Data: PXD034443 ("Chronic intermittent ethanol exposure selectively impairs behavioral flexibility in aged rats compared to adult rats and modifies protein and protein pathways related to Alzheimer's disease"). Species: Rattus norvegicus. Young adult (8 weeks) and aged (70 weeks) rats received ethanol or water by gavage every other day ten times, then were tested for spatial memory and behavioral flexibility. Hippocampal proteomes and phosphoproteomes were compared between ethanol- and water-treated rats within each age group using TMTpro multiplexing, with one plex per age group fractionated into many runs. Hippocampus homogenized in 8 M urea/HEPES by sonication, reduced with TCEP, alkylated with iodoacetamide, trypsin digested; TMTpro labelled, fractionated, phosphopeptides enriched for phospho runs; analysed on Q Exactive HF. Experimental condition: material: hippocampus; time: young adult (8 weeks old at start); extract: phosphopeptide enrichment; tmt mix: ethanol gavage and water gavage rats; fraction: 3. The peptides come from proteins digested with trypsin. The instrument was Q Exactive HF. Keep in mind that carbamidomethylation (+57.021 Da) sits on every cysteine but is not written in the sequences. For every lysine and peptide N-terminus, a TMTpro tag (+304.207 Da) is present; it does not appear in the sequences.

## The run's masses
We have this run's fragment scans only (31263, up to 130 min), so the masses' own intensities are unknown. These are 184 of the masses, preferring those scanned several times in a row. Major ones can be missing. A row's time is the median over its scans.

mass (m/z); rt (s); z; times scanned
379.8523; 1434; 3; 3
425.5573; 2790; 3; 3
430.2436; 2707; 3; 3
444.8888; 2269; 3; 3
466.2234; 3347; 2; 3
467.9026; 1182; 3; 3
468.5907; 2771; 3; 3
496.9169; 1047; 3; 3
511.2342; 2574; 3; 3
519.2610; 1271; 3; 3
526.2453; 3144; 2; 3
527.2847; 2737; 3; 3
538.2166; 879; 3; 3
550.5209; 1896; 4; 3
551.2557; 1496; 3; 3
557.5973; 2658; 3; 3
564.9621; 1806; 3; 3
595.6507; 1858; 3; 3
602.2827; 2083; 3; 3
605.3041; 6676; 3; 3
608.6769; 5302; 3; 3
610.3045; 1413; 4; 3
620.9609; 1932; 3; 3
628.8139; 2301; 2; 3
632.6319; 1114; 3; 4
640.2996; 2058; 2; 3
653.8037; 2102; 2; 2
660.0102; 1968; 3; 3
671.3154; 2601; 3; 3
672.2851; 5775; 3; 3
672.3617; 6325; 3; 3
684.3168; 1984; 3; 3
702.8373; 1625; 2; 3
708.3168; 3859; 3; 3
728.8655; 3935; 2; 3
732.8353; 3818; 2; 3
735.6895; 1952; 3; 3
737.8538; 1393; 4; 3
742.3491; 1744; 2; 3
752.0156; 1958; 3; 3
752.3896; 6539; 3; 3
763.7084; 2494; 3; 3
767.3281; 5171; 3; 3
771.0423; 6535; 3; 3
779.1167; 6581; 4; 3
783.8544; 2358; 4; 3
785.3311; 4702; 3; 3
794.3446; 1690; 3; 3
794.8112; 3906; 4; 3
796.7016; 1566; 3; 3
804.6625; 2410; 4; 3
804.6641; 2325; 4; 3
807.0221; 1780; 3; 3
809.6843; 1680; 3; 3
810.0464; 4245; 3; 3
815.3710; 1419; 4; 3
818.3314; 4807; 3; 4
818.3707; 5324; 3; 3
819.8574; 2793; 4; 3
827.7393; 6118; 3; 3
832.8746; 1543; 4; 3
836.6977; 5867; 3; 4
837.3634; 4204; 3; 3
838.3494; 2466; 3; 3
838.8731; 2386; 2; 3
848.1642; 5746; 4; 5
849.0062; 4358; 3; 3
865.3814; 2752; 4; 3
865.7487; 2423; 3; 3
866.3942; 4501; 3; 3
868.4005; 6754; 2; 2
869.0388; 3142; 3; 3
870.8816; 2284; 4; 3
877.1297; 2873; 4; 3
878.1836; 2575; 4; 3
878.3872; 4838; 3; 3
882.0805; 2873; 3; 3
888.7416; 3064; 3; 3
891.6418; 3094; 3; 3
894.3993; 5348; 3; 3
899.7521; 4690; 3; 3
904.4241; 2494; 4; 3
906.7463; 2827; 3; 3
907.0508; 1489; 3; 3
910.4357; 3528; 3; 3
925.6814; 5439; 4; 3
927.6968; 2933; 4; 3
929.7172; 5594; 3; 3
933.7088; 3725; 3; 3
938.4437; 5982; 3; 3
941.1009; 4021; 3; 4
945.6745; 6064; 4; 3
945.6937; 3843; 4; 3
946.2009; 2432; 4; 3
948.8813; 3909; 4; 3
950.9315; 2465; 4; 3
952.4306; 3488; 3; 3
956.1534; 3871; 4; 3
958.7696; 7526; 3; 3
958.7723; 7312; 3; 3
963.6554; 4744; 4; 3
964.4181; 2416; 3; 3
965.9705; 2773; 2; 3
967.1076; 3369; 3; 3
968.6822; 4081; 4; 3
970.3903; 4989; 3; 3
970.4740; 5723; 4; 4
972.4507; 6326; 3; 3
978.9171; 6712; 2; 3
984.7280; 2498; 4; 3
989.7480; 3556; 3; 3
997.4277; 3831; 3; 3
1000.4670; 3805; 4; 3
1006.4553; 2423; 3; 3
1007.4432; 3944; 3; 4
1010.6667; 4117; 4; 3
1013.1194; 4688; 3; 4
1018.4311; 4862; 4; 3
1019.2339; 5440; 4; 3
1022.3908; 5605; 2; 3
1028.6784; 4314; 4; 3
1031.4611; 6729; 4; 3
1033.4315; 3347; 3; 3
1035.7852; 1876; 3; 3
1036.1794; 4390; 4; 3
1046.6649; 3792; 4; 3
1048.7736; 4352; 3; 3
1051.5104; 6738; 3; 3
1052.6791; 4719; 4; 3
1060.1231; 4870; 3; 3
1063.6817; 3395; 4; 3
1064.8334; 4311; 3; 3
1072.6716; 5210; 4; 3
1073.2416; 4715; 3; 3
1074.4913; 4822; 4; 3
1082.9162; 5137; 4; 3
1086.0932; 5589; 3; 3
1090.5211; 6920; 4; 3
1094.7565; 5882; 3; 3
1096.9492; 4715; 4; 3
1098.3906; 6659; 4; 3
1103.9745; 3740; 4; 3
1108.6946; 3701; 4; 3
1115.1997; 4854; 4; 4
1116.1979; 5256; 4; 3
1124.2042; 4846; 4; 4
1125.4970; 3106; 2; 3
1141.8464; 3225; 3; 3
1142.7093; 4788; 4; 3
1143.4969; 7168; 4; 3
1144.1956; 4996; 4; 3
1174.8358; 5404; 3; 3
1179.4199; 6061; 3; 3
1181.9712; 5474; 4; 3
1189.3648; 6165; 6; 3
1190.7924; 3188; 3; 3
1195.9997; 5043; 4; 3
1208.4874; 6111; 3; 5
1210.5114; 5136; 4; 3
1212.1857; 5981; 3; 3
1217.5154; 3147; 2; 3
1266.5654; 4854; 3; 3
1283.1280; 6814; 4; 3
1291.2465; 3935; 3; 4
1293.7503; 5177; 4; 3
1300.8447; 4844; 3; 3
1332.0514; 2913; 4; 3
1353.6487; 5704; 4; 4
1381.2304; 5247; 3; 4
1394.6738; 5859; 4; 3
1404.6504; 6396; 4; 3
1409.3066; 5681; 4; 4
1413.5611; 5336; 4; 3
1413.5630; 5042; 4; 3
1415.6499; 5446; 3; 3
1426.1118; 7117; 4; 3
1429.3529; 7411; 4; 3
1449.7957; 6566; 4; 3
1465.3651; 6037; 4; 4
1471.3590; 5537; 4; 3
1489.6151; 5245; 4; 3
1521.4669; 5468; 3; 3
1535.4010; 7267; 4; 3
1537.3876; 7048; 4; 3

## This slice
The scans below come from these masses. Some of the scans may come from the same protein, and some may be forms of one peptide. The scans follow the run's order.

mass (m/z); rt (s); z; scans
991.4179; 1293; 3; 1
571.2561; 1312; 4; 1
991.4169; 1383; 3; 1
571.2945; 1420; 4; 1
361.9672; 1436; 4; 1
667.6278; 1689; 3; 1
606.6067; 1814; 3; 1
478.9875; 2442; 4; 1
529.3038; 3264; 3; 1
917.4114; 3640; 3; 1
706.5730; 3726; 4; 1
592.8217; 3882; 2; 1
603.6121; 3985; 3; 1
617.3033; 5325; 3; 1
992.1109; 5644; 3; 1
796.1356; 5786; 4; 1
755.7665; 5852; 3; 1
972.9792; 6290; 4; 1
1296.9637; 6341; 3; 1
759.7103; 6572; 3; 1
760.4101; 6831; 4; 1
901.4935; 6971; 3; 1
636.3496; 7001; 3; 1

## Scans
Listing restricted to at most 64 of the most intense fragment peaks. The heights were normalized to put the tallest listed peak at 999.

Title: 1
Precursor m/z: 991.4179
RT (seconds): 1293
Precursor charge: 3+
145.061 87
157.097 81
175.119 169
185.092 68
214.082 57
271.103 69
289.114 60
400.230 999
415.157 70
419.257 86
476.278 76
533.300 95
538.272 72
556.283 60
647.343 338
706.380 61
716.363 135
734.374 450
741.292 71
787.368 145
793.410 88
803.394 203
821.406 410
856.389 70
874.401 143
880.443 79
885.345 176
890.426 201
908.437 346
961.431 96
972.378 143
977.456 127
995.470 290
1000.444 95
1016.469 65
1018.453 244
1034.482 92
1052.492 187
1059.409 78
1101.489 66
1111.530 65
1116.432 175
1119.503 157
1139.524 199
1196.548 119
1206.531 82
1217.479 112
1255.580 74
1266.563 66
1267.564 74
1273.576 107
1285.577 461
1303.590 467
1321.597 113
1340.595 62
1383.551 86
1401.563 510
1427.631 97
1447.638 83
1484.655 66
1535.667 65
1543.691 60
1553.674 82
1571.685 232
Best candidate: GGGGNSSSSGSGSGSGSPSTGSSGSSSS[Phospho]PGAR
Estimated probability: 0.85
Close rivals: GGGGNSSSSGSGSGSGSPSTGSSGSSS[Phospho]SPGAR - 0.10
Fragment ions, assuming the first: {"internal SG": 145.061, "internal SP-CO": 157.097, "y1": 175.119, "internal SP": 185.092, "internal NSS-H2O": 271.103, "internal NSS": 289.114, "y4": 400.230, "b2": 419.257, "b3": 476.278, "b4": 533.300, "y6-H3PO4": 556.283, "b5": 647.343, "a6": 706.380, "b6-H2O": 716.363, "b6": 734.374, "y7": 741.292, "y9-H3PO4": 787.368, "a7": 793.410, "b7-H2O": 803.394, "b7": 821.406, "y10-H3PO4": 874.401, "a8": 880.443, "y9": 885.345, "b8-H2O": 890.426, "b8": 908.437, "y11-H3PO4": 961.431, "y10": 972.378, "b9-H2O": 977.456, "b9": 995.470, "y12-H3PO4": 1018.453, "b10-H2O": 1034.482, "b10": 1052.492, "y11": 1059.409, "a11": 1111.530, "y12": 1116.432, "y13-H3PO4": 1119.503, "b11": 1139.524, "b12": 1196.548, "y14-H3PO4": 1206.531, "y13": 1217.479, "y15-H3PO4": 1303.590, "b14": 1340.595, "y15-H2O": 1383.551, "y15": 1401.563, "b15": 1427.631, "y17-H3PO4": 1447.638, "b16": 1484.655, "a17": 1543.691, "b17-H2O": 1553.674, "b17": 1571.685}

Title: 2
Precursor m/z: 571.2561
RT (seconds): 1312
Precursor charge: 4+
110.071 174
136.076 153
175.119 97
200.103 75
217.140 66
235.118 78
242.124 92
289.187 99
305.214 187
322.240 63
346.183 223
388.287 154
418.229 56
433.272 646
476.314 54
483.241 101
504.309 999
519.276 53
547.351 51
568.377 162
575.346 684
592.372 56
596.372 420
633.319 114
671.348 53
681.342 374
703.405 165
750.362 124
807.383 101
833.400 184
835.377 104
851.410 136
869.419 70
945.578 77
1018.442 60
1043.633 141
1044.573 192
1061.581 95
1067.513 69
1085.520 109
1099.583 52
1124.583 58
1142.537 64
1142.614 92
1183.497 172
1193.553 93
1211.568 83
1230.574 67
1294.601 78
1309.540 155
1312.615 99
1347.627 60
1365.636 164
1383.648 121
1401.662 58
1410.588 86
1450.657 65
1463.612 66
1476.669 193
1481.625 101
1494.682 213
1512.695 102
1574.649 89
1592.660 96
Best candidate: QAAQATGS[Phospho]PHTS[Phospho]PTHGGGR
Estimated probability: 0.95
Fragment ions: {"imm. H": 110.071, "y1": 175.119, "internal AQ": 200.103, "internal PH": 235.118, "y5++": 242.124, "tag ion": 305.214, "y4": 346.183, "b1": 433.272, "a2": 476.314, "y5": 483.241, "b2": 504.309, "a3": 547.351, "b3": 575.346, "y7": 681.342, "b4": 703.405, "y8-H3PO4": 750.362, "y9-H3PO4": 851.410, "y11-H3PO4": 1085.520, "y11": 1183.497, "y13-H3PO4": 1309.540, "y14-H3PO4": 1410.588, "y15-H3PO4": 1481.625}

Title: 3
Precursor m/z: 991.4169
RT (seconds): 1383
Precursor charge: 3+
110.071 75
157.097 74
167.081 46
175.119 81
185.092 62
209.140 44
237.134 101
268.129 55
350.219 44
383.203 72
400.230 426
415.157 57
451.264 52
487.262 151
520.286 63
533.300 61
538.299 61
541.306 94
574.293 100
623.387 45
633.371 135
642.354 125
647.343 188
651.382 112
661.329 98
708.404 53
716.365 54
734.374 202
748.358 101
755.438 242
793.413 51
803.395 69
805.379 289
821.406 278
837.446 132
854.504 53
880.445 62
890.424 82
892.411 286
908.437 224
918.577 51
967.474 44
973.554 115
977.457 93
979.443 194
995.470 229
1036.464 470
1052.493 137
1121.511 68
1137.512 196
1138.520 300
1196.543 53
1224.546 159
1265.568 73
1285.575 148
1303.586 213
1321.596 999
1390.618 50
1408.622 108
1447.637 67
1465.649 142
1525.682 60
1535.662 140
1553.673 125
Same precursor as scan 1, but 2 min later. A modification may sit on another residue here, which would move the fragments between the two sites. Recurring here: scan 1's b6, b7, b8, b9, b10, b12, y1 and y4.
Best candidate: GGGGNSSSSGSGSGSGS[Phospho]PSTGSSGSSSSPGAR
Estimated probability: 0.60
Close rivals: GGGGNSSSSGSGS[Phospho]GSGSPSTGSSGSSSSPGAR - 0.20; GGGGNSSSSGSGSGS[Phospho]GSPSTGSSGSSSSPGAR - 0.15
Fragment ions, assuming the first: {"internal PS-CO": 157.097, "internal PS-H2O": 167.081, "y1": 175.119, "internal PS": 185.092, "y4-NH3": 383.203, "y4": 400.230, "y5": 487.262, "b4": 533.300, "y6": 574.293, "b5": 647.343, "y7": 661.329, "b6-H2O": 716.365, "b6": 734.374, "y8": 748.358, "a7": 793.413, "b7-H2O": 803.395, "y9": 805.379, "b7": 821.406, "a8": 880.445, "b8-H2O": 890.424, "y10": 892.411, "b8": 908.437, "a9": 967.474, "b9-H2O": 977.457, "y11": 979.443, "b9": 995.470, "y12": 1036.464, "b10": 1052.493, "b11-H2O": 1121.511, "y13": 1137.512, "b12": 1196.543, "y14": 1224.546, "b13-H2O": 1265.568, "y15-H2O": 1303.586, "y15": 1321.596, "y16-H3PO4": 1390.618, "y17-H3PO4": 1447.637, "b17-H3PO4": 1553.673}

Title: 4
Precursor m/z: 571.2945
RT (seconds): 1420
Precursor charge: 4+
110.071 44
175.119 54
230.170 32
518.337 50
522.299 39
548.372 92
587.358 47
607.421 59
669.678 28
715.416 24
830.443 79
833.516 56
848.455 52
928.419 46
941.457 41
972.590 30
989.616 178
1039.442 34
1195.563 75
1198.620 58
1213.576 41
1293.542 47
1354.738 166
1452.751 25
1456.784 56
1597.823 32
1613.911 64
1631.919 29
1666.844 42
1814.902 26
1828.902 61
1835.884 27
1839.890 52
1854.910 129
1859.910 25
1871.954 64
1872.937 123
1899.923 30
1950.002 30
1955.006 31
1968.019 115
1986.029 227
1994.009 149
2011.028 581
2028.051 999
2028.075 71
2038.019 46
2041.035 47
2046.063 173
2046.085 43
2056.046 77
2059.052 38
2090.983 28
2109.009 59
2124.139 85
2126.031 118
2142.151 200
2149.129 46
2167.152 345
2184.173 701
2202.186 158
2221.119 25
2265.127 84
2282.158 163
Best candidate: GRS[Phospho]QDYSDRPEKR
Estimated probability: 0.99
Fragment ions: {"y1": 175.119, "b2": 518.337, "b3-H3PO4": 587.358, "y2": 607.421, "b4-H3PO4": 715.416, "b5-H3PO4": 830.443, "y4": 833.516, "b5": 928.419, "y5-NH3": 972.590, "y5": 989.616, "b8-H3PO4": 1195.563, "b8": 1293.542, "y8": 1354.738, "y9-NH3": 1452.751, "y10": 1597.823, "y11-H3PO4": 1666.844, "p": 2282.158}

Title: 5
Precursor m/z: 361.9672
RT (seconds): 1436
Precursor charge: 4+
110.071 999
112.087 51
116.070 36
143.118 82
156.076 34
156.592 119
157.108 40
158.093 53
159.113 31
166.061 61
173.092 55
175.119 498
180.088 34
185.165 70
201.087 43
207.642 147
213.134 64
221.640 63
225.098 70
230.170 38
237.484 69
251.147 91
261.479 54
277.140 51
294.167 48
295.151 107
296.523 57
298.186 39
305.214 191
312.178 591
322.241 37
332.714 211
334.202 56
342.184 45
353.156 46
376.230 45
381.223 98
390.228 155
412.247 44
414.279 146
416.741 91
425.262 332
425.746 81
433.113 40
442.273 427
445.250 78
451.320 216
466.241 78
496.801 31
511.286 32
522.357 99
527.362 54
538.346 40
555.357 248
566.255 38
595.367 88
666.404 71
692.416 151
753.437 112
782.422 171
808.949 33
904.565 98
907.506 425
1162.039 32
Best candidate: HLHSAGIIHR
Estimated probability: 0.99
Fragment ions: {"imm. H": 110.071, "imm. R-NH3": 112.087, "y2++": 156.592, "y1-H2O": 157.108, "y1-NH3": 158.093, "y1": 175.119, "y3++": 213.134, "b1++": 221.640, "internal HS": 225.098, "y2-H2O": 294.167, "y2-NH3": 295.151, "y5++": 298.186, "tag ion": 305.214, "y2": 312.178, "internal HSAG": 353.156, "b4-H2O++": 381.223, "b4++": 390.228, "a1": 414.279, "b5-H2O++": 416.741, "y3": 425.262, "b5++": 425.746, "b1": 442.273, "b6-H2O++": 445.250, "a2": 527.362, "y4": 538.346, "b2": 555.357, "y5": 595.367, "y6": 666.404, "b3": 692.416, "y7": 753.437, "b6": 907.506}

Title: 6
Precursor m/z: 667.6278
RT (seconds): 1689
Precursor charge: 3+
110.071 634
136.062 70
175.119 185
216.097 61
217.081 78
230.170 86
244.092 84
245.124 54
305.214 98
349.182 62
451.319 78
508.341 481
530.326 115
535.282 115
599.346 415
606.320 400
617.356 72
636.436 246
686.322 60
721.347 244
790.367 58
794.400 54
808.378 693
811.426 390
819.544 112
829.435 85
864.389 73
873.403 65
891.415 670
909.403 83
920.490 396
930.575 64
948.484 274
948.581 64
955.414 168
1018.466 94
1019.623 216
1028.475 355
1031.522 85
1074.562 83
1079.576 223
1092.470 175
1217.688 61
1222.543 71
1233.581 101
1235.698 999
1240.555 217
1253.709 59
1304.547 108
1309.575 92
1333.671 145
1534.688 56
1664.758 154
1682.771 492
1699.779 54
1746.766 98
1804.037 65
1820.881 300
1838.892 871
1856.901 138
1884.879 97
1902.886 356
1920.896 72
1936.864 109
Best candidate: PQS[Phospho]PDHM[Oxidation]SDASVSSR
Estimated probability: 0.99
Fragment ions: {"imm. H": 110.071, "y1": 175.119, "y2-NH3": 245.124, "tag ion": 305.214, "y3": 349.182, "b2": 530.326, "y5": 535.282, "b3-H3PO4": 599.346, "y6": 606.320, "y7": 721.347, "y8-H2O": 790.367, "y8": 808.378, "b5-H3PO4": 811.426, "y9-CH4SO": 891.415, "b5": 909.403, "b6-H3PO4": 948.484, "y9": 955.414, "y10-CH4SO": 1028.475, "y10": 1092.470, "y12-CH4SO": 1240.555, "y12": 1304.547}

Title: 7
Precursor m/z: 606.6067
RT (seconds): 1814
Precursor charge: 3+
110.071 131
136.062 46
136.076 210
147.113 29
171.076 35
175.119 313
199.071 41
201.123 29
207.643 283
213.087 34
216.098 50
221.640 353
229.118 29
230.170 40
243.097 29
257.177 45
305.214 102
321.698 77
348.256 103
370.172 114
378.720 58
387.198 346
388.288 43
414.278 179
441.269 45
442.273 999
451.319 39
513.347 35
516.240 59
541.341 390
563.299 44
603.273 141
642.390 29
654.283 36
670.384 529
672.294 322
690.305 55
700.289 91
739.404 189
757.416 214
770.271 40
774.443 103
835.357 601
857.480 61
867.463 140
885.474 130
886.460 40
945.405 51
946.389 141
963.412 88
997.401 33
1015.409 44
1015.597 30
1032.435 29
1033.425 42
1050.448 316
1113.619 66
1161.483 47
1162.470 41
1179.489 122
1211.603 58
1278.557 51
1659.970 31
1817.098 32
Best candidate: HVESQYS[Phospho]SEPDR
Estimated probability: 0.98
Fragment ions: {"imm. H": 110.071, "imm. Y": 136.076, "y1": 175.119, "internal VE-CO": 201.123, "internal PD": 213.087, "internal SQ": 216.098, "b1++": 221.640, "internal VE": 229.118, "tag ion": 305.214, "y3-NH3": 370.172, "y3": 387.198, "a1": 414.278, "b1": 442.273, "a2": 513.347, "y4": 516.240, "b2": 541.341, "y5": 603.273, "a3": 642.390, "b3": 670.384, "y6-H3PO4": 672.294, "b4-H2O": 739.404, "b4": 757.416, "y6": 770.271, "y7-H3PO4": 835.357, "a5": 857.480, "b5-H2O": 867.463, "b5": 885.474, "y8-H3PO4": 963.412, "y9-H3PO4": 1050.448, "y10-H3PO4": 1179.489, "y11-H3PO4": 1278.557}

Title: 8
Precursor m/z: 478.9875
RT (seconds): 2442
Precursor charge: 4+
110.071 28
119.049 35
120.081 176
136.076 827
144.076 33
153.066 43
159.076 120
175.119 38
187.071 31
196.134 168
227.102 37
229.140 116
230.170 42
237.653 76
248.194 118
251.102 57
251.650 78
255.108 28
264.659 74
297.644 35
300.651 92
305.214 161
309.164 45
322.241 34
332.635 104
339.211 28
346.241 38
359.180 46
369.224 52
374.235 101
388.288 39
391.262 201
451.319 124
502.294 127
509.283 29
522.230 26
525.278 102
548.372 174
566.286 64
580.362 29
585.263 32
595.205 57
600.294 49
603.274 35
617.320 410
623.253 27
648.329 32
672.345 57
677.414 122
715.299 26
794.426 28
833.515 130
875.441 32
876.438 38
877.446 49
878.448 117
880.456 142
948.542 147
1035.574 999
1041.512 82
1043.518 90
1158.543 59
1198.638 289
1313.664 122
Best candidate: S[Phospho]QDYSDRPEK
Estimated probability: 0.99
Fragment ions: {"imm. Y": 136.076, "internal PE": 227.102, "internal YS": 251.102, "tag ion": 305.214, "y3++": 339.211, "y1": 451.319, "b2-H3PO4": 502.294, "y6-H2O++": 509.283, "internal YSDR": 522.230, "y2": 580.362, "b3-H3PO4": 617.320, "y8-H2O++": 648.329, "y3": 677.414, "b3": 715.299, "y4": 833.515, "y5": 948.542, "y6": 1035.574, "y7": 1198.638, "y8": 1313.664}

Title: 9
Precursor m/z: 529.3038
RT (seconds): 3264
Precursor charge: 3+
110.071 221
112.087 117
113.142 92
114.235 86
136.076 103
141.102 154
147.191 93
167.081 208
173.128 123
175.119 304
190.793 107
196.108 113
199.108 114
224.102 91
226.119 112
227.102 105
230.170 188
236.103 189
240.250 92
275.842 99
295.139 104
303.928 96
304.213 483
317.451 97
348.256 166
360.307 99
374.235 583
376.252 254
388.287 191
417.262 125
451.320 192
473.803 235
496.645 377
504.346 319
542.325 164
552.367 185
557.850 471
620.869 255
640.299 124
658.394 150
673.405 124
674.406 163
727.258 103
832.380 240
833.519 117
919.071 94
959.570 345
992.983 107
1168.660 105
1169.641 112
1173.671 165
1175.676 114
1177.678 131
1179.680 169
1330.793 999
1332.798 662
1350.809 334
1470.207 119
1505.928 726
Best candidate: S[Phospho]PALPEKR
Estimated probability: 0.99
Fragment ions: {"imm. R-NH3": 112.087, "y1": 175.119, "y2++": 304.213, "y4++": 417.262, "y5++": 473.803, "p-H3PO4+++": 496.645, "b3-H3PO4": 542.325, "y7++": 557.850, "b3": 640.299, "y4": 833.519}

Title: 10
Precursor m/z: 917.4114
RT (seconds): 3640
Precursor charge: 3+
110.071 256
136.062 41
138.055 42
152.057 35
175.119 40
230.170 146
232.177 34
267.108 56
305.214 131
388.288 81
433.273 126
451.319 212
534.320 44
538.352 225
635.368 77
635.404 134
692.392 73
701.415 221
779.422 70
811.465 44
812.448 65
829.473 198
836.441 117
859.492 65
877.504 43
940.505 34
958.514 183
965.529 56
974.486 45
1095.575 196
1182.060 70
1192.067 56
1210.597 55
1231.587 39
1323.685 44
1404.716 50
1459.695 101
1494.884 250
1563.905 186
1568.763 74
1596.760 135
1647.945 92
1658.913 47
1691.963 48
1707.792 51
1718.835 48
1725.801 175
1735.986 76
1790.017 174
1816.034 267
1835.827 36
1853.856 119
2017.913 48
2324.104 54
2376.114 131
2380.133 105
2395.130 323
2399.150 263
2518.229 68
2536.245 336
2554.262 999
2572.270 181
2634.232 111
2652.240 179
Best candidate: QTTGSGS[Phospho]S[Phospho]QELDHEQYSK
Estimated probability: 0.99
Fragment ions: {"imm. H": 110.071, "tag ion": 305.214, "b1": 433.273, "y1": 451.319, "b2": 534.320, "y2": 538.352, "b3": 635.368, "b4": 692.392, "y3": 701.415, "b5": 779.422, "y4-H2O": 811.465, "y4-NH3": 812.448, "y4": 829.473, "b6": 836.441, "y5-H2O": 940.505, "y5": 958.514, "y6": 1095.575, "y7": 1210.597, "y8": 1323.685}

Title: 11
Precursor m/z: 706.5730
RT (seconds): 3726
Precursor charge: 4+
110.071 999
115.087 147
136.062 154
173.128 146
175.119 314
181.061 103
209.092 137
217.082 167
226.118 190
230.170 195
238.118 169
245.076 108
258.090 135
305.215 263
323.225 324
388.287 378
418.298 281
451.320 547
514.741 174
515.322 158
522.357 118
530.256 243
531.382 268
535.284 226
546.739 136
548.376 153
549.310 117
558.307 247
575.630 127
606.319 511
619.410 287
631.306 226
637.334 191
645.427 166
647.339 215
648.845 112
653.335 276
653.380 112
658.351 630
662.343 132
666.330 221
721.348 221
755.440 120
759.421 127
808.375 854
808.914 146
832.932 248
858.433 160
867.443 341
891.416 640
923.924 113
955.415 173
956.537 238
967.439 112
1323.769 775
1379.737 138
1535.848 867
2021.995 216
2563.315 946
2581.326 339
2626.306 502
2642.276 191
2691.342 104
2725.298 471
Relative to scan 6, this peptide measures about 822.40 Da heavier. Shared peaks include that scan's y1, y5, y6, y7, y8 and y9.
Best candidate: ILVS[Phospho]SSRPQS[Phospho]PDHM[Oxidation]SDASVSSR
Estimated probability: 0.55
Close rivals: ILVSS[Phospho]SRPQS[Phospho]PDHM[Oxidation]SDASVSSR - 0.15; ILVSSS[Phospho]RPQS[Phospho]PDHM[Oxidation]SDASVSSR - 0.10
Fragment ions, assuming the first: {"imm. H": 110.071, "y1": 175.119, "tag ion": 305.215, "b1": 418.298, "y10-CH4SO++": 514.741, "b7-H3PO4++": 515.322, "b2": 531.382, "y5": 535.284, "y10++": 546.739, "y6": 606.319, "y7": 721.348, "y8": 808.375, "y9-CH4SO": 891.416, "y9": 955.415}

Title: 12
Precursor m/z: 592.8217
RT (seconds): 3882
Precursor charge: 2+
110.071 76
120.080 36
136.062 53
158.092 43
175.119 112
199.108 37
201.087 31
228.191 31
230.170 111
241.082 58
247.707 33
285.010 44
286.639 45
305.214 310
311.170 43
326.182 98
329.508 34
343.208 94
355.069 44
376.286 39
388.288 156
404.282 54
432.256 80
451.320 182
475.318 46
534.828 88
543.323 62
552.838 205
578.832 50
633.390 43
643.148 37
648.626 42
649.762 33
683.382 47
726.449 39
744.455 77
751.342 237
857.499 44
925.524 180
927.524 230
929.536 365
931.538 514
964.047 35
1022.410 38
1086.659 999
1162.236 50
Best candidate: VAS[Phospho]LSPAR
Estimated probability: 0.75
Close rivals: VASLS[Phospho]PAR - 0.15
Fragment ions, assuming the first: {"y1-NH3": 158.092, "y1": 175.119, "tag ion": 305.214, "y3-NH3": 326.182, "y3": 343.208, "a1": 376.286, "b1": 404.282, "b2": 475.318, "y5": 543.323, "y7-H3PO4": 683.382, "b5-H3PO4": 744.455}

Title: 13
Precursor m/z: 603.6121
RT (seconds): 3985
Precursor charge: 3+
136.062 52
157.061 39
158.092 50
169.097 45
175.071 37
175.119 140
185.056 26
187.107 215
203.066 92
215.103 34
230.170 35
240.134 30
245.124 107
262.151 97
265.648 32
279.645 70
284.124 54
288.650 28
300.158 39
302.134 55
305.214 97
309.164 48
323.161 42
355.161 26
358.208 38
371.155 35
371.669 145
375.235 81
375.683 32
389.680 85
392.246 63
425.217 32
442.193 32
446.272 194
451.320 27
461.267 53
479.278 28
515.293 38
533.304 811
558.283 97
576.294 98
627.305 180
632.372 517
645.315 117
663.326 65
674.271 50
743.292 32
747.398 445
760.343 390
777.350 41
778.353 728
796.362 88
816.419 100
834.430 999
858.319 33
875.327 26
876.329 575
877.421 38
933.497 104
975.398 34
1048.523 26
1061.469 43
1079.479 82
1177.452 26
Best candidate: SS[Phospho]DSDVSDVSAISR
Estimated probability: 0.95
Fragment ions: {"y1-NH3": 158.092, "internal VS-H2O": 169.097, "internal DS-CO": 175.071, "y1": 175.119, "internal DS-H2O": 185.056, "internal VS": 187.107, "internal DS": 203.066, "internal DV": 215.103, "y2-NH3": 245.124, "y2": 262.151, "internal SDV-H2O": 284.124, "internal SDV": 302.134, "tag ion": 305.214, "y3-NH3": 358.208, "y3": 375.235, "b1": 392.246, "y4": 446.272, "b2-H3PO4": 461.267, "y5-H2O": 515.293, "y5": 533.304, "b3-H3PO4": 576.294, "y6": 632.372, "b4-H3PO4": 663.326, "b3": 674.271, "b4-H2O": 743.292, "y7": 747.398, "b5-H3PO4": 778.353, "y8-H2O": 816.419, "y8": 834.430, "b5-H2O": 858.319, "b5": 876.329, "b6-H3PO4": 877.421, "y9": 933.497, "b6": 975.398, "y10": 1048.523, "b8-H3PO4": 1079.479, "b8": 1177.452}

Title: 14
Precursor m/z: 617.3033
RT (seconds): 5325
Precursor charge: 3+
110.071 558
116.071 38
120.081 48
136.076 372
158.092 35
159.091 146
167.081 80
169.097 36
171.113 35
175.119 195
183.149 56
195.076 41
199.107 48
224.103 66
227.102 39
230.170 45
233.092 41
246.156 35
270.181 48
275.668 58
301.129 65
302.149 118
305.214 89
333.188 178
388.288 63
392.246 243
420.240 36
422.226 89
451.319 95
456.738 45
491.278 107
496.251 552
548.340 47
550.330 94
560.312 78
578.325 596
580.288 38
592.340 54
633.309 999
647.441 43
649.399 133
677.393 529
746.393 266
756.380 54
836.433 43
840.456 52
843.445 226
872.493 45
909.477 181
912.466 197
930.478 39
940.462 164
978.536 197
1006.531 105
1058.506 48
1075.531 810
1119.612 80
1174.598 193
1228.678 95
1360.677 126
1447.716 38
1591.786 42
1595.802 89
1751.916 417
Best candidate: SWVYS[Phospho]PLHYSAR
Estimated probability: 0.99
Fragment ions: {"imm. H": 110.071, "imm. Y": 136.076, "y1-NH3": 158.092, "imm. W": 159.091, "y1": 175.119, "y2": 246.156, "internal HY": 301.129, "tag ion": 305.214, "y3": 333.188, "b1": 392.246, "y7++": 422.226, "y8-H3PO4++": 456.738, "y4": 496.251, "a2": 550.330, "b2-H2O": 560.312, "b2": 578.325, "y5": 633.309, "a3": 649.399, "b3": 677.393, "y6": 746.393, "b4": 840.456, "y7": 843.445, "b5-H3PO4": 909.477, "y8-H3PO4": 912.466, "b6-H3PO4": 1006.531, "y9-H3PO4": 1075.531, "b7-H3PO4": 1119.612, "y10-H3PO4": 1174.598, "y11-H3PO4": 1360.677}

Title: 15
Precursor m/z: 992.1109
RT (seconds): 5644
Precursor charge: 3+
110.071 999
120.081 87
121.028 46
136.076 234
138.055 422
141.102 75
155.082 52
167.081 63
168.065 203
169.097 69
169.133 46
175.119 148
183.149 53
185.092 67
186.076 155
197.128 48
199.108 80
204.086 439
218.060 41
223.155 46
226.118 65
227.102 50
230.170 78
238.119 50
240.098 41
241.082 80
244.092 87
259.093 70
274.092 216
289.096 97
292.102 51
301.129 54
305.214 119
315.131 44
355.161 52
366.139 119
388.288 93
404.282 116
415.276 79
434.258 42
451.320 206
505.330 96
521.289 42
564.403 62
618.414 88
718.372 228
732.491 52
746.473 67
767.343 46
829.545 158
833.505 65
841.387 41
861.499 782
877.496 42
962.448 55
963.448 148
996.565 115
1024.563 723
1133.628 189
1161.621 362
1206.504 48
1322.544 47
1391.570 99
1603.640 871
Best candidate: VTLQDYHLPDS[Phospho]DEDEDEETAIR
Estimated probability: 0.99
Fragment ions: {"imm. H": 110.071, "imm. Y": 136.076, "y1": 175.119, "internal EE-H2O": 241.082, "internal QD": 244.092, "internal EE": 259.093, "internal YH": 301.129, "tag ion": 305.214, "b1": 404.282, "b2": 505.330, "b3": 618.414, "y6": 718.372, "b4": 746.473, "a5": 833.505, "b5": 861.499, "y8": 962.448, "a6": 996.565, "b6": 1024.563, "a7": 1133.628, "b7": 1161.621, "y10": 1206.504}

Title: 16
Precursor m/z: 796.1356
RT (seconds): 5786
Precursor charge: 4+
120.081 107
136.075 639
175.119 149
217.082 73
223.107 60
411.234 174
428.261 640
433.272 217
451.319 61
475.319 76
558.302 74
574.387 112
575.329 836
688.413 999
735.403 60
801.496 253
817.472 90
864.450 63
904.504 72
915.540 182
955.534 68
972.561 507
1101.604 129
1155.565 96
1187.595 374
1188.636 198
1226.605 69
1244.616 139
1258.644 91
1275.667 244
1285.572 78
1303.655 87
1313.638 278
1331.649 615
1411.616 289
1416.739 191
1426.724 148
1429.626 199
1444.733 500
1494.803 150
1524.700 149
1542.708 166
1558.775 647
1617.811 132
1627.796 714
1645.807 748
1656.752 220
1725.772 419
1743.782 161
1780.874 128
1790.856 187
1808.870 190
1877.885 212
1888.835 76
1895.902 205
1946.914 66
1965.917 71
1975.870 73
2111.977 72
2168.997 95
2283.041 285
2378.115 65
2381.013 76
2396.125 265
Best candidate: QPSRES[Phospho]TDGSINSYSSEGNLIFPGVR
Estimated probability: 0.50
Close rivals: QPS[Phospho]RESTDGSINSYSSEGNLIFPGVR - 0.40; QPSREST[Phospho]DGSINSYSSEGNLIFPGVR - 0.05
Fragment ions, assuming the first: {"imm. F": 120.081, "imm. Y": 136.075, "y1": 175.119, "internal TD": 217.082, "y4-NH3": 411.234, "y4": 428.261, "b1": 433.272, "y5-NH3": 558.302, "y5": 575.329, "y6": 688.413, "y7": 801.496, "y8": 915.540, "y9-NH3": 955.534, "y9": 972.561, "y10": 1101.604, "b8-H3PO4": 1187.595, "y11": 1188.636, "b9-H3PO4": 1244.616, "y12-NH3": 1258.644, "y12": 1275.667, "b8": 1285.572, "b10-H3PO4": 1331.649, "b10-H2O": 1411.616, "b10": 1429.626, "b11-H3PO4": 1444.733, "b11-H2O": 1524.700, "b11": 1542.708, "b12-H3PO4": 1558.775, "b13-H3PO4": 1645.807, "b12": 1656.752, "b13-H2O": 1725.772, "b13": 1743.782, "b14-H3PO4": 1808.870, "b14-H2O": 1888.835, "b15-H3PO4": 1895.902, "b15-H2O": 1975.870, "b17-H3PO4": 2111.977, "b18-H3PO4": 2168.997, "b19-H3PO4": 2283.041, "b19": 2381.013, "b20-H3PO4": 2396.125}

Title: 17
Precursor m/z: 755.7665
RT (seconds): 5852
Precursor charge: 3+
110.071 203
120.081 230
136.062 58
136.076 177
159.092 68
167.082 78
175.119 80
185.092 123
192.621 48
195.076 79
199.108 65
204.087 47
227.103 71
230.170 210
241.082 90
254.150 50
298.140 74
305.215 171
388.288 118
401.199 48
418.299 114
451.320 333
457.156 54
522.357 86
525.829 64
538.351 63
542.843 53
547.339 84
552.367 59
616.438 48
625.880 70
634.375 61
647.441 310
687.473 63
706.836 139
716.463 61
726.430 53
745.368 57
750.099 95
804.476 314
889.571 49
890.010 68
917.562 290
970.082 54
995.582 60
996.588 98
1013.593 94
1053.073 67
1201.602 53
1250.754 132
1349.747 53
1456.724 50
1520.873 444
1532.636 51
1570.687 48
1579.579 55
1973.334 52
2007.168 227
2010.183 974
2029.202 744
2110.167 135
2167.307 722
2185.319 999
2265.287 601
Best candidate: LESLGLPSPPRS[Phospho]PVK
Estimated probability: 0.65
Close rivals: LESLGLPS[Phospho]PPRSPVK - 0.35
Fragment ions, assuming the first: {"tag ion": 305.215, "b1": 418.299, "y1": 451.320, "b2": 547.339, "y9-H3PO4++": 625.880, "b3": 634.375, "y3": 647.441, "y4-H3PO4": 716.463, "b11++": 726.430, "b5": 804.476, "a6": 889.571, "b6": 917.562, "y9-H3PO4": 1250.754, "b12-H3PO4": 1520.873, "p": 2265.287}

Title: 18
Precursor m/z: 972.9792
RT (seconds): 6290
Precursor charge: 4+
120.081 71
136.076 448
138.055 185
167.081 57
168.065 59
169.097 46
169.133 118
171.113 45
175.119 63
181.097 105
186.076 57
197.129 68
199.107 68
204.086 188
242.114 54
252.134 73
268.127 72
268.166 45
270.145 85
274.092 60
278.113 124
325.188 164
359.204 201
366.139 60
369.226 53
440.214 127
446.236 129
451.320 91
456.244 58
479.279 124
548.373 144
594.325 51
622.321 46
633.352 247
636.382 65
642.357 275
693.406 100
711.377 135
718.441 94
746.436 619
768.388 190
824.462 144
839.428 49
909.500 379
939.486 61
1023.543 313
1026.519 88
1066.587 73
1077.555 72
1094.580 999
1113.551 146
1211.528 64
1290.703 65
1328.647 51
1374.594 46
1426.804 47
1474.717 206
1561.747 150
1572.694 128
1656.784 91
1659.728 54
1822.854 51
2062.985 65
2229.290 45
Best candidate: SSPGLYNAPVQDSLQPTAVSPTYSSDIS[Phospho]PVSPSR
Estimated probability: 0.99
Fragment ions: {"imm. Y": 136.076, "internal AP": 169.097, "internal PV-CO": 169.133, "internal GL": 171.113, "y1": 175.119, "internal PT-H2O": 181.097, "internal PV": 197.129, "internal PT": 199.107, "internal SPG": 242.114, "internal PTA-H2O": 252.134, "internal PGL": 268.166, "internal PTA": 270.145, "internal YN": 278.113, "internal PVQ": 325.188, "y3": 359.204, "internal PVQD": 440.214, "y4": 446.236, "internal PTAVS": 456.244, "b2": 479.279, "b4": 633.352, "y6": 642.357, "y7-H3PO4": 711.377, "a5": 718.441, "b5": 746.436, "y8-H3PO4": 824.462, "b6": 909.500, "y9-H3PO4": 939.486, "b7": 1023.543, "y10-H3PO4": 1026.519, "a8": 1066.587, "b8-NH3": 1077.555, "b8": 1094.580, "y11-H3PO4": 1113.551, "y11": 1211.528, "b10": 1290.703, "y12": 1374.594, "y14-H3PO4": 1474.717, "y15-H3PO4": 1561.747, "y14": 1572.694, "y15": 1659.728}

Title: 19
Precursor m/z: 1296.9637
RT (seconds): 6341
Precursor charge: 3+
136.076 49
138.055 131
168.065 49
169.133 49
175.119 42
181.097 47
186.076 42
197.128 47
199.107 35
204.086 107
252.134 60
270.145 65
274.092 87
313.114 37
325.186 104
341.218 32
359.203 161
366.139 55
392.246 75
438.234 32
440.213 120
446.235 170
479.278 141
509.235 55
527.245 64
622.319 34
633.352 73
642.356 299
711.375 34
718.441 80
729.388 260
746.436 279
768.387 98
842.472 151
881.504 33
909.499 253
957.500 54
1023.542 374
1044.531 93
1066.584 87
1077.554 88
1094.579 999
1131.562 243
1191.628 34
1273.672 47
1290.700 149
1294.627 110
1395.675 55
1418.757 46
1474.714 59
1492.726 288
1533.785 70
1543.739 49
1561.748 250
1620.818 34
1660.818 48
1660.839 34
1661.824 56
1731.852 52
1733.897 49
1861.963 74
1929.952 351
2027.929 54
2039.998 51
The same neutral mass as scan 18, at another charge. A modification may sit on another residue here, which would move the fragments between the two sites. Recurring here: that scan's b6, b7, b8, b10, y1, y3, y4 and y6.
Best candidate: SSPGLYNAPVQDSLQPTAVS[Phospho]PTYSSDISPVSPSR
Estimated probability: 0.99
Fragment ions: {"imm. Y": 136.076, "internal PV-CO": 169.133, "y1": 175.119, "internal PT-H2O": 181.097, "internal PV": 197.128, "internal PT": 199.107, "internal PTA-H2O": 252.134, "internal PTA": 270.145, "internal PVQ": 325.186, "y3": 359.203, "b1": 392.246, "internal PVQD": 440.213, "y4": 446.235, "b2": 479.278, "internal PVQDS": 527.245, "b4": 633.352, "y6": 642.356, "y7-H2O": 711.375, "a5": 718.441, "y7": 729.388, "b5": 746.436, "y8": 842.472, "a6": 881.504, "b6": 909.499, "y9": 957.500, "b7": 1023.542, "y10": 1044.531, "a8": 1066.584, "b8-NH3": 1077.554, "b8": 1094.579, "y11": 1131.562, "b9": 1191.628, "b10-NH3": 1273.672, "b10": 1290.700, "y12": 1294.627, "y13": 1395.675, "b11": 1418.757, "y14-H2O": 1474.714, "y14": 1492.726, "b12": 1533.785, "y15-H3PO4": 1561.748, "b13": 1620.818, "y16-H3PO4": 1660.818, "y16-H3PO4 13C": 1661.824, "y17-H3PO4": 1731.852, "b14": 1733.897, "b15": 1861.963, "y19-H3PO4": 1929.952, "y19": 2027.929}

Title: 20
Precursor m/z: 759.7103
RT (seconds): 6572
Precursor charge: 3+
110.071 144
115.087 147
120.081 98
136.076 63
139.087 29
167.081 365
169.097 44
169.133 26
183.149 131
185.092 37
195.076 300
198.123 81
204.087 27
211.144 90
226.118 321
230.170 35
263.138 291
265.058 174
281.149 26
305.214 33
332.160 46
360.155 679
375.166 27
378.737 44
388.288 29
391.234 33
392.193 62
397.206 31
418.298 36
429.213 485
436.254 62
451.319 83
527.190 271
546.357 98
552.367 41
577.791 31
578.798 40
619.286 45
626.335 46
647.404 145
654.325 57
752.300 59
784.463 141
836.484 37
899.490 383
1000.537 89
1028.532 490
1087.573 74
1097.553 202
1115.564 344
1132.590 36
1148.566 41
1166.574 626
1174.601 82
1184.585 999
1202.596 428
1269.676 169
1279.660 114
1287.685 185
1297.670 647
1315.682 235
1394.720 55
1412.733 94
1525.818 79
Best candidate: LQTHDESSLPLPQPS[Phospho]PF
Estimated probability: 0.99
Fragment ions: {"imm. H": 110.071, "imm. F": 120.081, "internal LP-CO": 183.149, "internal PQ-CO": 198.123, "internal LP": 211.144, "internal PQ": 226.118, "y2": 263.138, "internal PS[Phospho]": 265.058, "tag ion": 305.214, "y3-H3PO4": 332.160, "b1": 418.298, "y4-H3PO4": 429.213, "internal PLPQ": 436.254, "y4": 527.190, "b2": 546.357, "b3": 647.404, "y6-H3PO4": 654.325, "y6": 752.300, "b4": 784.463, "b5": 899.490, "a6": 1000.537, "b6": 1028.532, "a7": 1087.573, "b7-H2O": 1097.553, "b7": 1115.564, "a8": 1174.601, "b8-H2O": 1184.585, "b8": 1202.596, "a9": 1287.685, "b9-H2O": 1297.670, "b9": 1315.682, "b10-H2O": 1394.720, "b10": 1412.733, "b11": 1525.818}

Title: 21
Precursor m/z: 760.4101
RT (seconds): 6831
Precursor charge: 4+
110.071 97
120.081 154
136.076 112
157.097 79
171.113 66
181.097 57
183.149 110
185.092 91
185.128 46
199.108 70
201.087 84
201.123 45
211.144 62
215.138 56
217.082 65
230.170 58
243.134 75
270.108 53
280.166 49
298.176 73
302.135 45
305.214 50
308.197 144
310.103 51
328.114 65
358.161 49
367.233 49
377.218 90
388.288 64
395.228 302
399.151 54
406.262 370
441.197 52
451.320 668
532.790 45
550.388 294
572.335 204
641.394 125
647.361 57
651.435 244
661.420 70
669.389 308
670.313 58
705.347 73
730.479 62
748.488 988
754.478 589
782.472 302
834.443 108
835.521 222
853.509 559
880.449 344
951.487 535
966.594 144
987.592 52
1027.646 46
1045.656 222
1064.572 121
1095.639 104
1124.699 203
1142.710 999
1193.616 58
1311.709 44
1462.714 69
Best candidate: TPS[Phospho]PLALEDTAELSSPPLSPTVK
Estimated probability: 0.99
Fragment ions: {"internal SP-CO": 157.097, "internal PT-CO": 171.113, "internal PT-H2O": 181.097, "internal PL-CO": 183.149, "internal SP": 185.092, "internal LA": 185.128, "internal PT": 199.108, "internal AE": 201.087, "internal LS": 201.123, "internal PL": 211.144, "internal LE-CO": 215.138, "internal DT": 217.082, "internal LE": 243.134, "internal PLS-H2O": 280.166, "internal PLS": 298.176, "internal TAE": 302.135, "tag ion": 305.214, "internal PPL": 308.197, "internal LED": 358.161, "internal SPPL": 395.228, "b1": 406.262, "y1": 451.320, "y2": 550.388, "b3-H3PO4": 572.335, "y3": 651.435, "b4-H3PO4": 669.389, "b3": 670.313, "y4-H2O": 730.479, "y4": 748.488, "b5-H3PO4": 782.472, "y5": 835.521, "b6-H3PO4": 853.509, "b5": 880.449, "b6": 951.487, "b7-H3PO4": 966.594, "y7-H2O": 1027.646, "y7": 1045.656, "b7": 1064.572, "b8-H3PO4": 1095.639, "y8-H2O": 1124.699, "y8": 1142.710, "b8": 1193.616, "b10-H3PO4": 1311.709, "b11-H2O": 1462.714}

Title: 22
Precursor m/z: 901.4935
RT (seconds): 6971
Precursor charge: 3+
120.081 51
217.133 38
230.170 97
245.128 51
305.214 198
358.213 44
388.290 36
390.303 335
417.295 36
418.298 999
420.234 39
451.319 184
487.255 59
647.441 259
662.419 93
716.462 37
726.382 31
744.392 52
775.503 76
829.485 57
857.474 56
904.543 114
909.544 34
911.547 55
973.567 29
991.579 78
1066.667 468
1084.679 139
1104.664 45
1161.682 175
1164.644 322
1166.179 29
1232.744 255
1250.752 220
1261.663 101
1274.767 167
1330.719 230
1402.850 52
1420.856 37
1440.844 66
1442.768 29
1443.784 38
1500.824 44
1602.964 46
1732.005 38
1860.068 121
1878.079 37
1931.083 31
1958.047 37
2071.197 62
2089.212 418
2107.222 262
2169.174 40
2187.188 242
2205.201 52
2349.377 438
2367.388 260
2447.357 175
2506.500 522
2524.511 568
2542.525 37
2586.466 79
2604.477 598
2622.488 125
Best candidate: IPFLESLGLPS[Phospho]PPRS[Phospho]PVK
Estimated probability: 0.99
Fragment ions: {"imm. F": 120.081, "internal PF-CO": 217.133, "internal PF": 245.128, "tag ion": 305.214, "internal PFL": 358.213, "a1": 390.303, "b1": 418.298, "y1": 451.319, "internal PFLE": 487.255, "y3": 647.441, "b3": 662.419, "y4-H3PO4": 716.462, "b4": 775.503, "b5": 904.543, "b6-H2O": 973.567, "b6": 991.579, "y7-H3PO4": 1066.667, "b7": 1104.664, "b8": 1161.682, "y7": 1164.644, "b9": 1274.767, "y9-H3PO4": 1330.719, "b11-H3PO4": 1440.844, "y11-H3PO4": 1500.824, "b15-H3PO4": 1958.047, "y17-H3PO4": 2187.188}

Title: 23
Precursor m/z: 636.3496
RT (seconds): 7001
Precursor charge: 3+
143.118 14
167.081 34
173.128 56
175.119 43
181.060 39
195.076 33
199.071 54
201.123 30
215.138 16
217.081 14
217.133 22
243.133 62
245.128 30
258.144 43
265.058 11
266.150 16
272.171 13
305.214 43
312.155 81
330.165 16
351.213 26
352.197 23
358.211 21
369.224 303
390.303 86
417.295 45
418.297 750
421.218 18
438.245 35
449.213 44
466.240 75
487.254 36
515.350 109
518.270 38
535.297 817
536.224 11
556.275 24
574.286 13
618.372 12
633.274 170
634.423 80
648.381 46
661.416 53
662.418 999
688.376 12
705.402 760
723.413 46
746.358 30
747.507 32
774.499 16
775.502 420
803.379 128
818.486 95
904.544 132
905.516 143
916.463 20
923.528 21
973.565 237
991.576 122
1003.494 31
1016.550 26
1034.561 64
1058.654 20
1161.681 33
Against scan 22, this peptide measures about 795.43 Da lighter. Shared peaks include that scan's b1, b3, b4, b5, b6 and b8.
Best candidate: IPFLESLGLPS[Phospho]PPR
Estimated probability: 0.99
Fragment ions: {"internal SL-CO": 173.128, "y1": 175.119, "internal ES-H2O": 199.071, "internal SL": 201.123, "internal LE-CO": 215.138, "internal ES": 217.081, "internal PF-CO": 217.133, "internal LE": 243.133, "internal PF": 245.128, "internal SLG": 258.144, "internal PS[Phospho]": 265.058, "y2": 272.171, "tag ion": 305.214, "internal LES-H2O": 312.155, "internal LES": 330.165, "y3-H2O": 351.213, "y3-NH3": 352.197, "internal PFL": 358.211, "y3": 369.224, "a1": 390.303, "b1": 418.297, "y4-H3PO4": 438.245, "internal PFLE": 487.254, "b2": 515.350, "y5-H3PO4": 535.297, "y4": 536.224, "internal PFLES": 574.286, "y5": 633.274, "a3": 634.423, "y6-H3PO4": 648.381, "b3": 662.418, "y7-H3PO4": 705.402, "y6": 746.358, "a4": 747.507, "b4": 775.502, "y7": 803.379, "y8-H3PO4": 818.486, "b5": 904.544, "y9-H3PO4": 905.516, "y8": 916.463, "b6-H2O": 973.565, "b6": 991.576, "y9": 1003.494, "y10-H3PO4": 1034.561, "b8": 1161.681}

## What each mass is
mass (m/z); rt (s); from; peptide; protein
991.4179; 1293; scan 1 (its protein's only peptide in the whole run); GGGGNSSSSGSGSGSGSPSTGSSGSSSS[Phospho]PGAR (site uncertain); Asph (rests on one peptide)
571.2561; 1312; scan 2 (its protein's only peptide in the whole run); QAAQATGS[Phospho]PHTS[Phospho]PTHGGGR; RCG62324, isoform CRA_b (A6HAF7) (rests on one peptide)
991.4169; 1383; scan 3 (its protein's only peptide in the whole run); GGGGNSSSSGSGSGSGS[Phospho]PSTGSSGSSSSPGAR (site uncertain); Asph (rests on one peptide)
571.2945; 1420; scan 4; GRS[Phospho]QDYSDRPEKR; Rims1
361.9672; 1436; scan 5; HLHSAGIIHR; Mapk10 (or a close relative)
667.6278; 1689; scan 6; PQS[Phospho]PDHM[Oxidation]SDASVSSR; Cracdl
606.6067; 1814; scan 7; HVESQYS[Phospho]SEPDR; a variant or close relative of Rims1
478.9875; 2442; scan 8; S[Phospho]QDYSDRPEK; Rims1
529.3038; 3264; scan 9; S[Phospho]PALPEKR; Rai1
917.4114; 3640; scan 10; QTTGSGS[Phospho]S[Phospho]QELDHEQYSK; Rims1
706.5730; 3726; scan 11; ILVS[Phospho]SSRPQS[Phospho]PDHM[Oxidation]SDASVSSR (site uncertain); Cracdl
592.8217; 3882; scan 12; VAS[Phospho]LSPAR (site uncertain); Synpo
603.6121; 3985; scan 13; SS[Phospho]DSDVSDVSAISR; Rims1
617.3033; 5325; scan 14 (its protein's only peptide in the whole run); SWVYS[Phospho]PLHYSAR; Pip5k1c (rests on one peptide)
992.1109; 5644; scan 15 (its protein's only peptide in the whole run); VTLQDYHLPDS[Phospho]DEDEDEETAIR; Zfyve19 (rests on one peptide)
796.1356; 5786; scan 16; QPSRES[Phospho]TDGSINSYSSEGNLIFPGVR (site uncertain); Rims1
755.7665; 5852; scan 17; LESLGLPSPPRS[Phospho]PVK (site uncertain); Slc4a4 (or a close relative)
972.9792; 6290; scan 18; SSPGLYNAPVQDSLQPTAVSPTYSSDIS[Phospho]PVSPSR; Synpo
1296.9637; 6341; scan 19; SSPGLYNAPVQDSLQPTAVS[Phospho]PTYSSDISPVSPSR; Synpo
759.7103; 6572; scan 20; LQTHDESSLPLPQPS[Phospho]PF; Rims1
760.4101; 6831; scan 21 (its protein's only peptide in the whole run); TPS[Phospho]PLALEDTAELSSPPLSPTVK; Lsp1 (rests on one peptide)
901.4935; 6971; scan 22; IPFLESLGLPS[Phospho]PPRS[Phospho]PVK; Slc4a4 (or a close relative)
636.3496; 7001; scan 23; IPFLESLGLPS[Phospho]PPR; Slc4a4 (or a close relative)

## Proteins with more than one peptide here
- Scans 4, 7, 8, 10, 13, 16 and 20: 7 peptides of Regulating synaptic membrane exocytosis protein 1 (Rims1, Q9JIR4) or of its close relatives.
- Scans 6 and 11: 2 peptides of CRACD like (Cracdl, A0A8I6AQQ3). These scans cover residues 207-228 of its 1160 residues.
- Scans 12, 18 and 19: 2 peptides of Synaptopodin (Synpo, Q9Z327). These scans cover residues 763-770 and 865-898 of its 931 residues.
- Scans 17, 22 and 23: 3 peptides of Isoform 3 of Electrogenic sodium bicarbonate cotransporter 1 (Slc4a4, Q9JI66-3). These scans cover residues 1050-1067 of its 1094 residues. Each could also come from a close relative.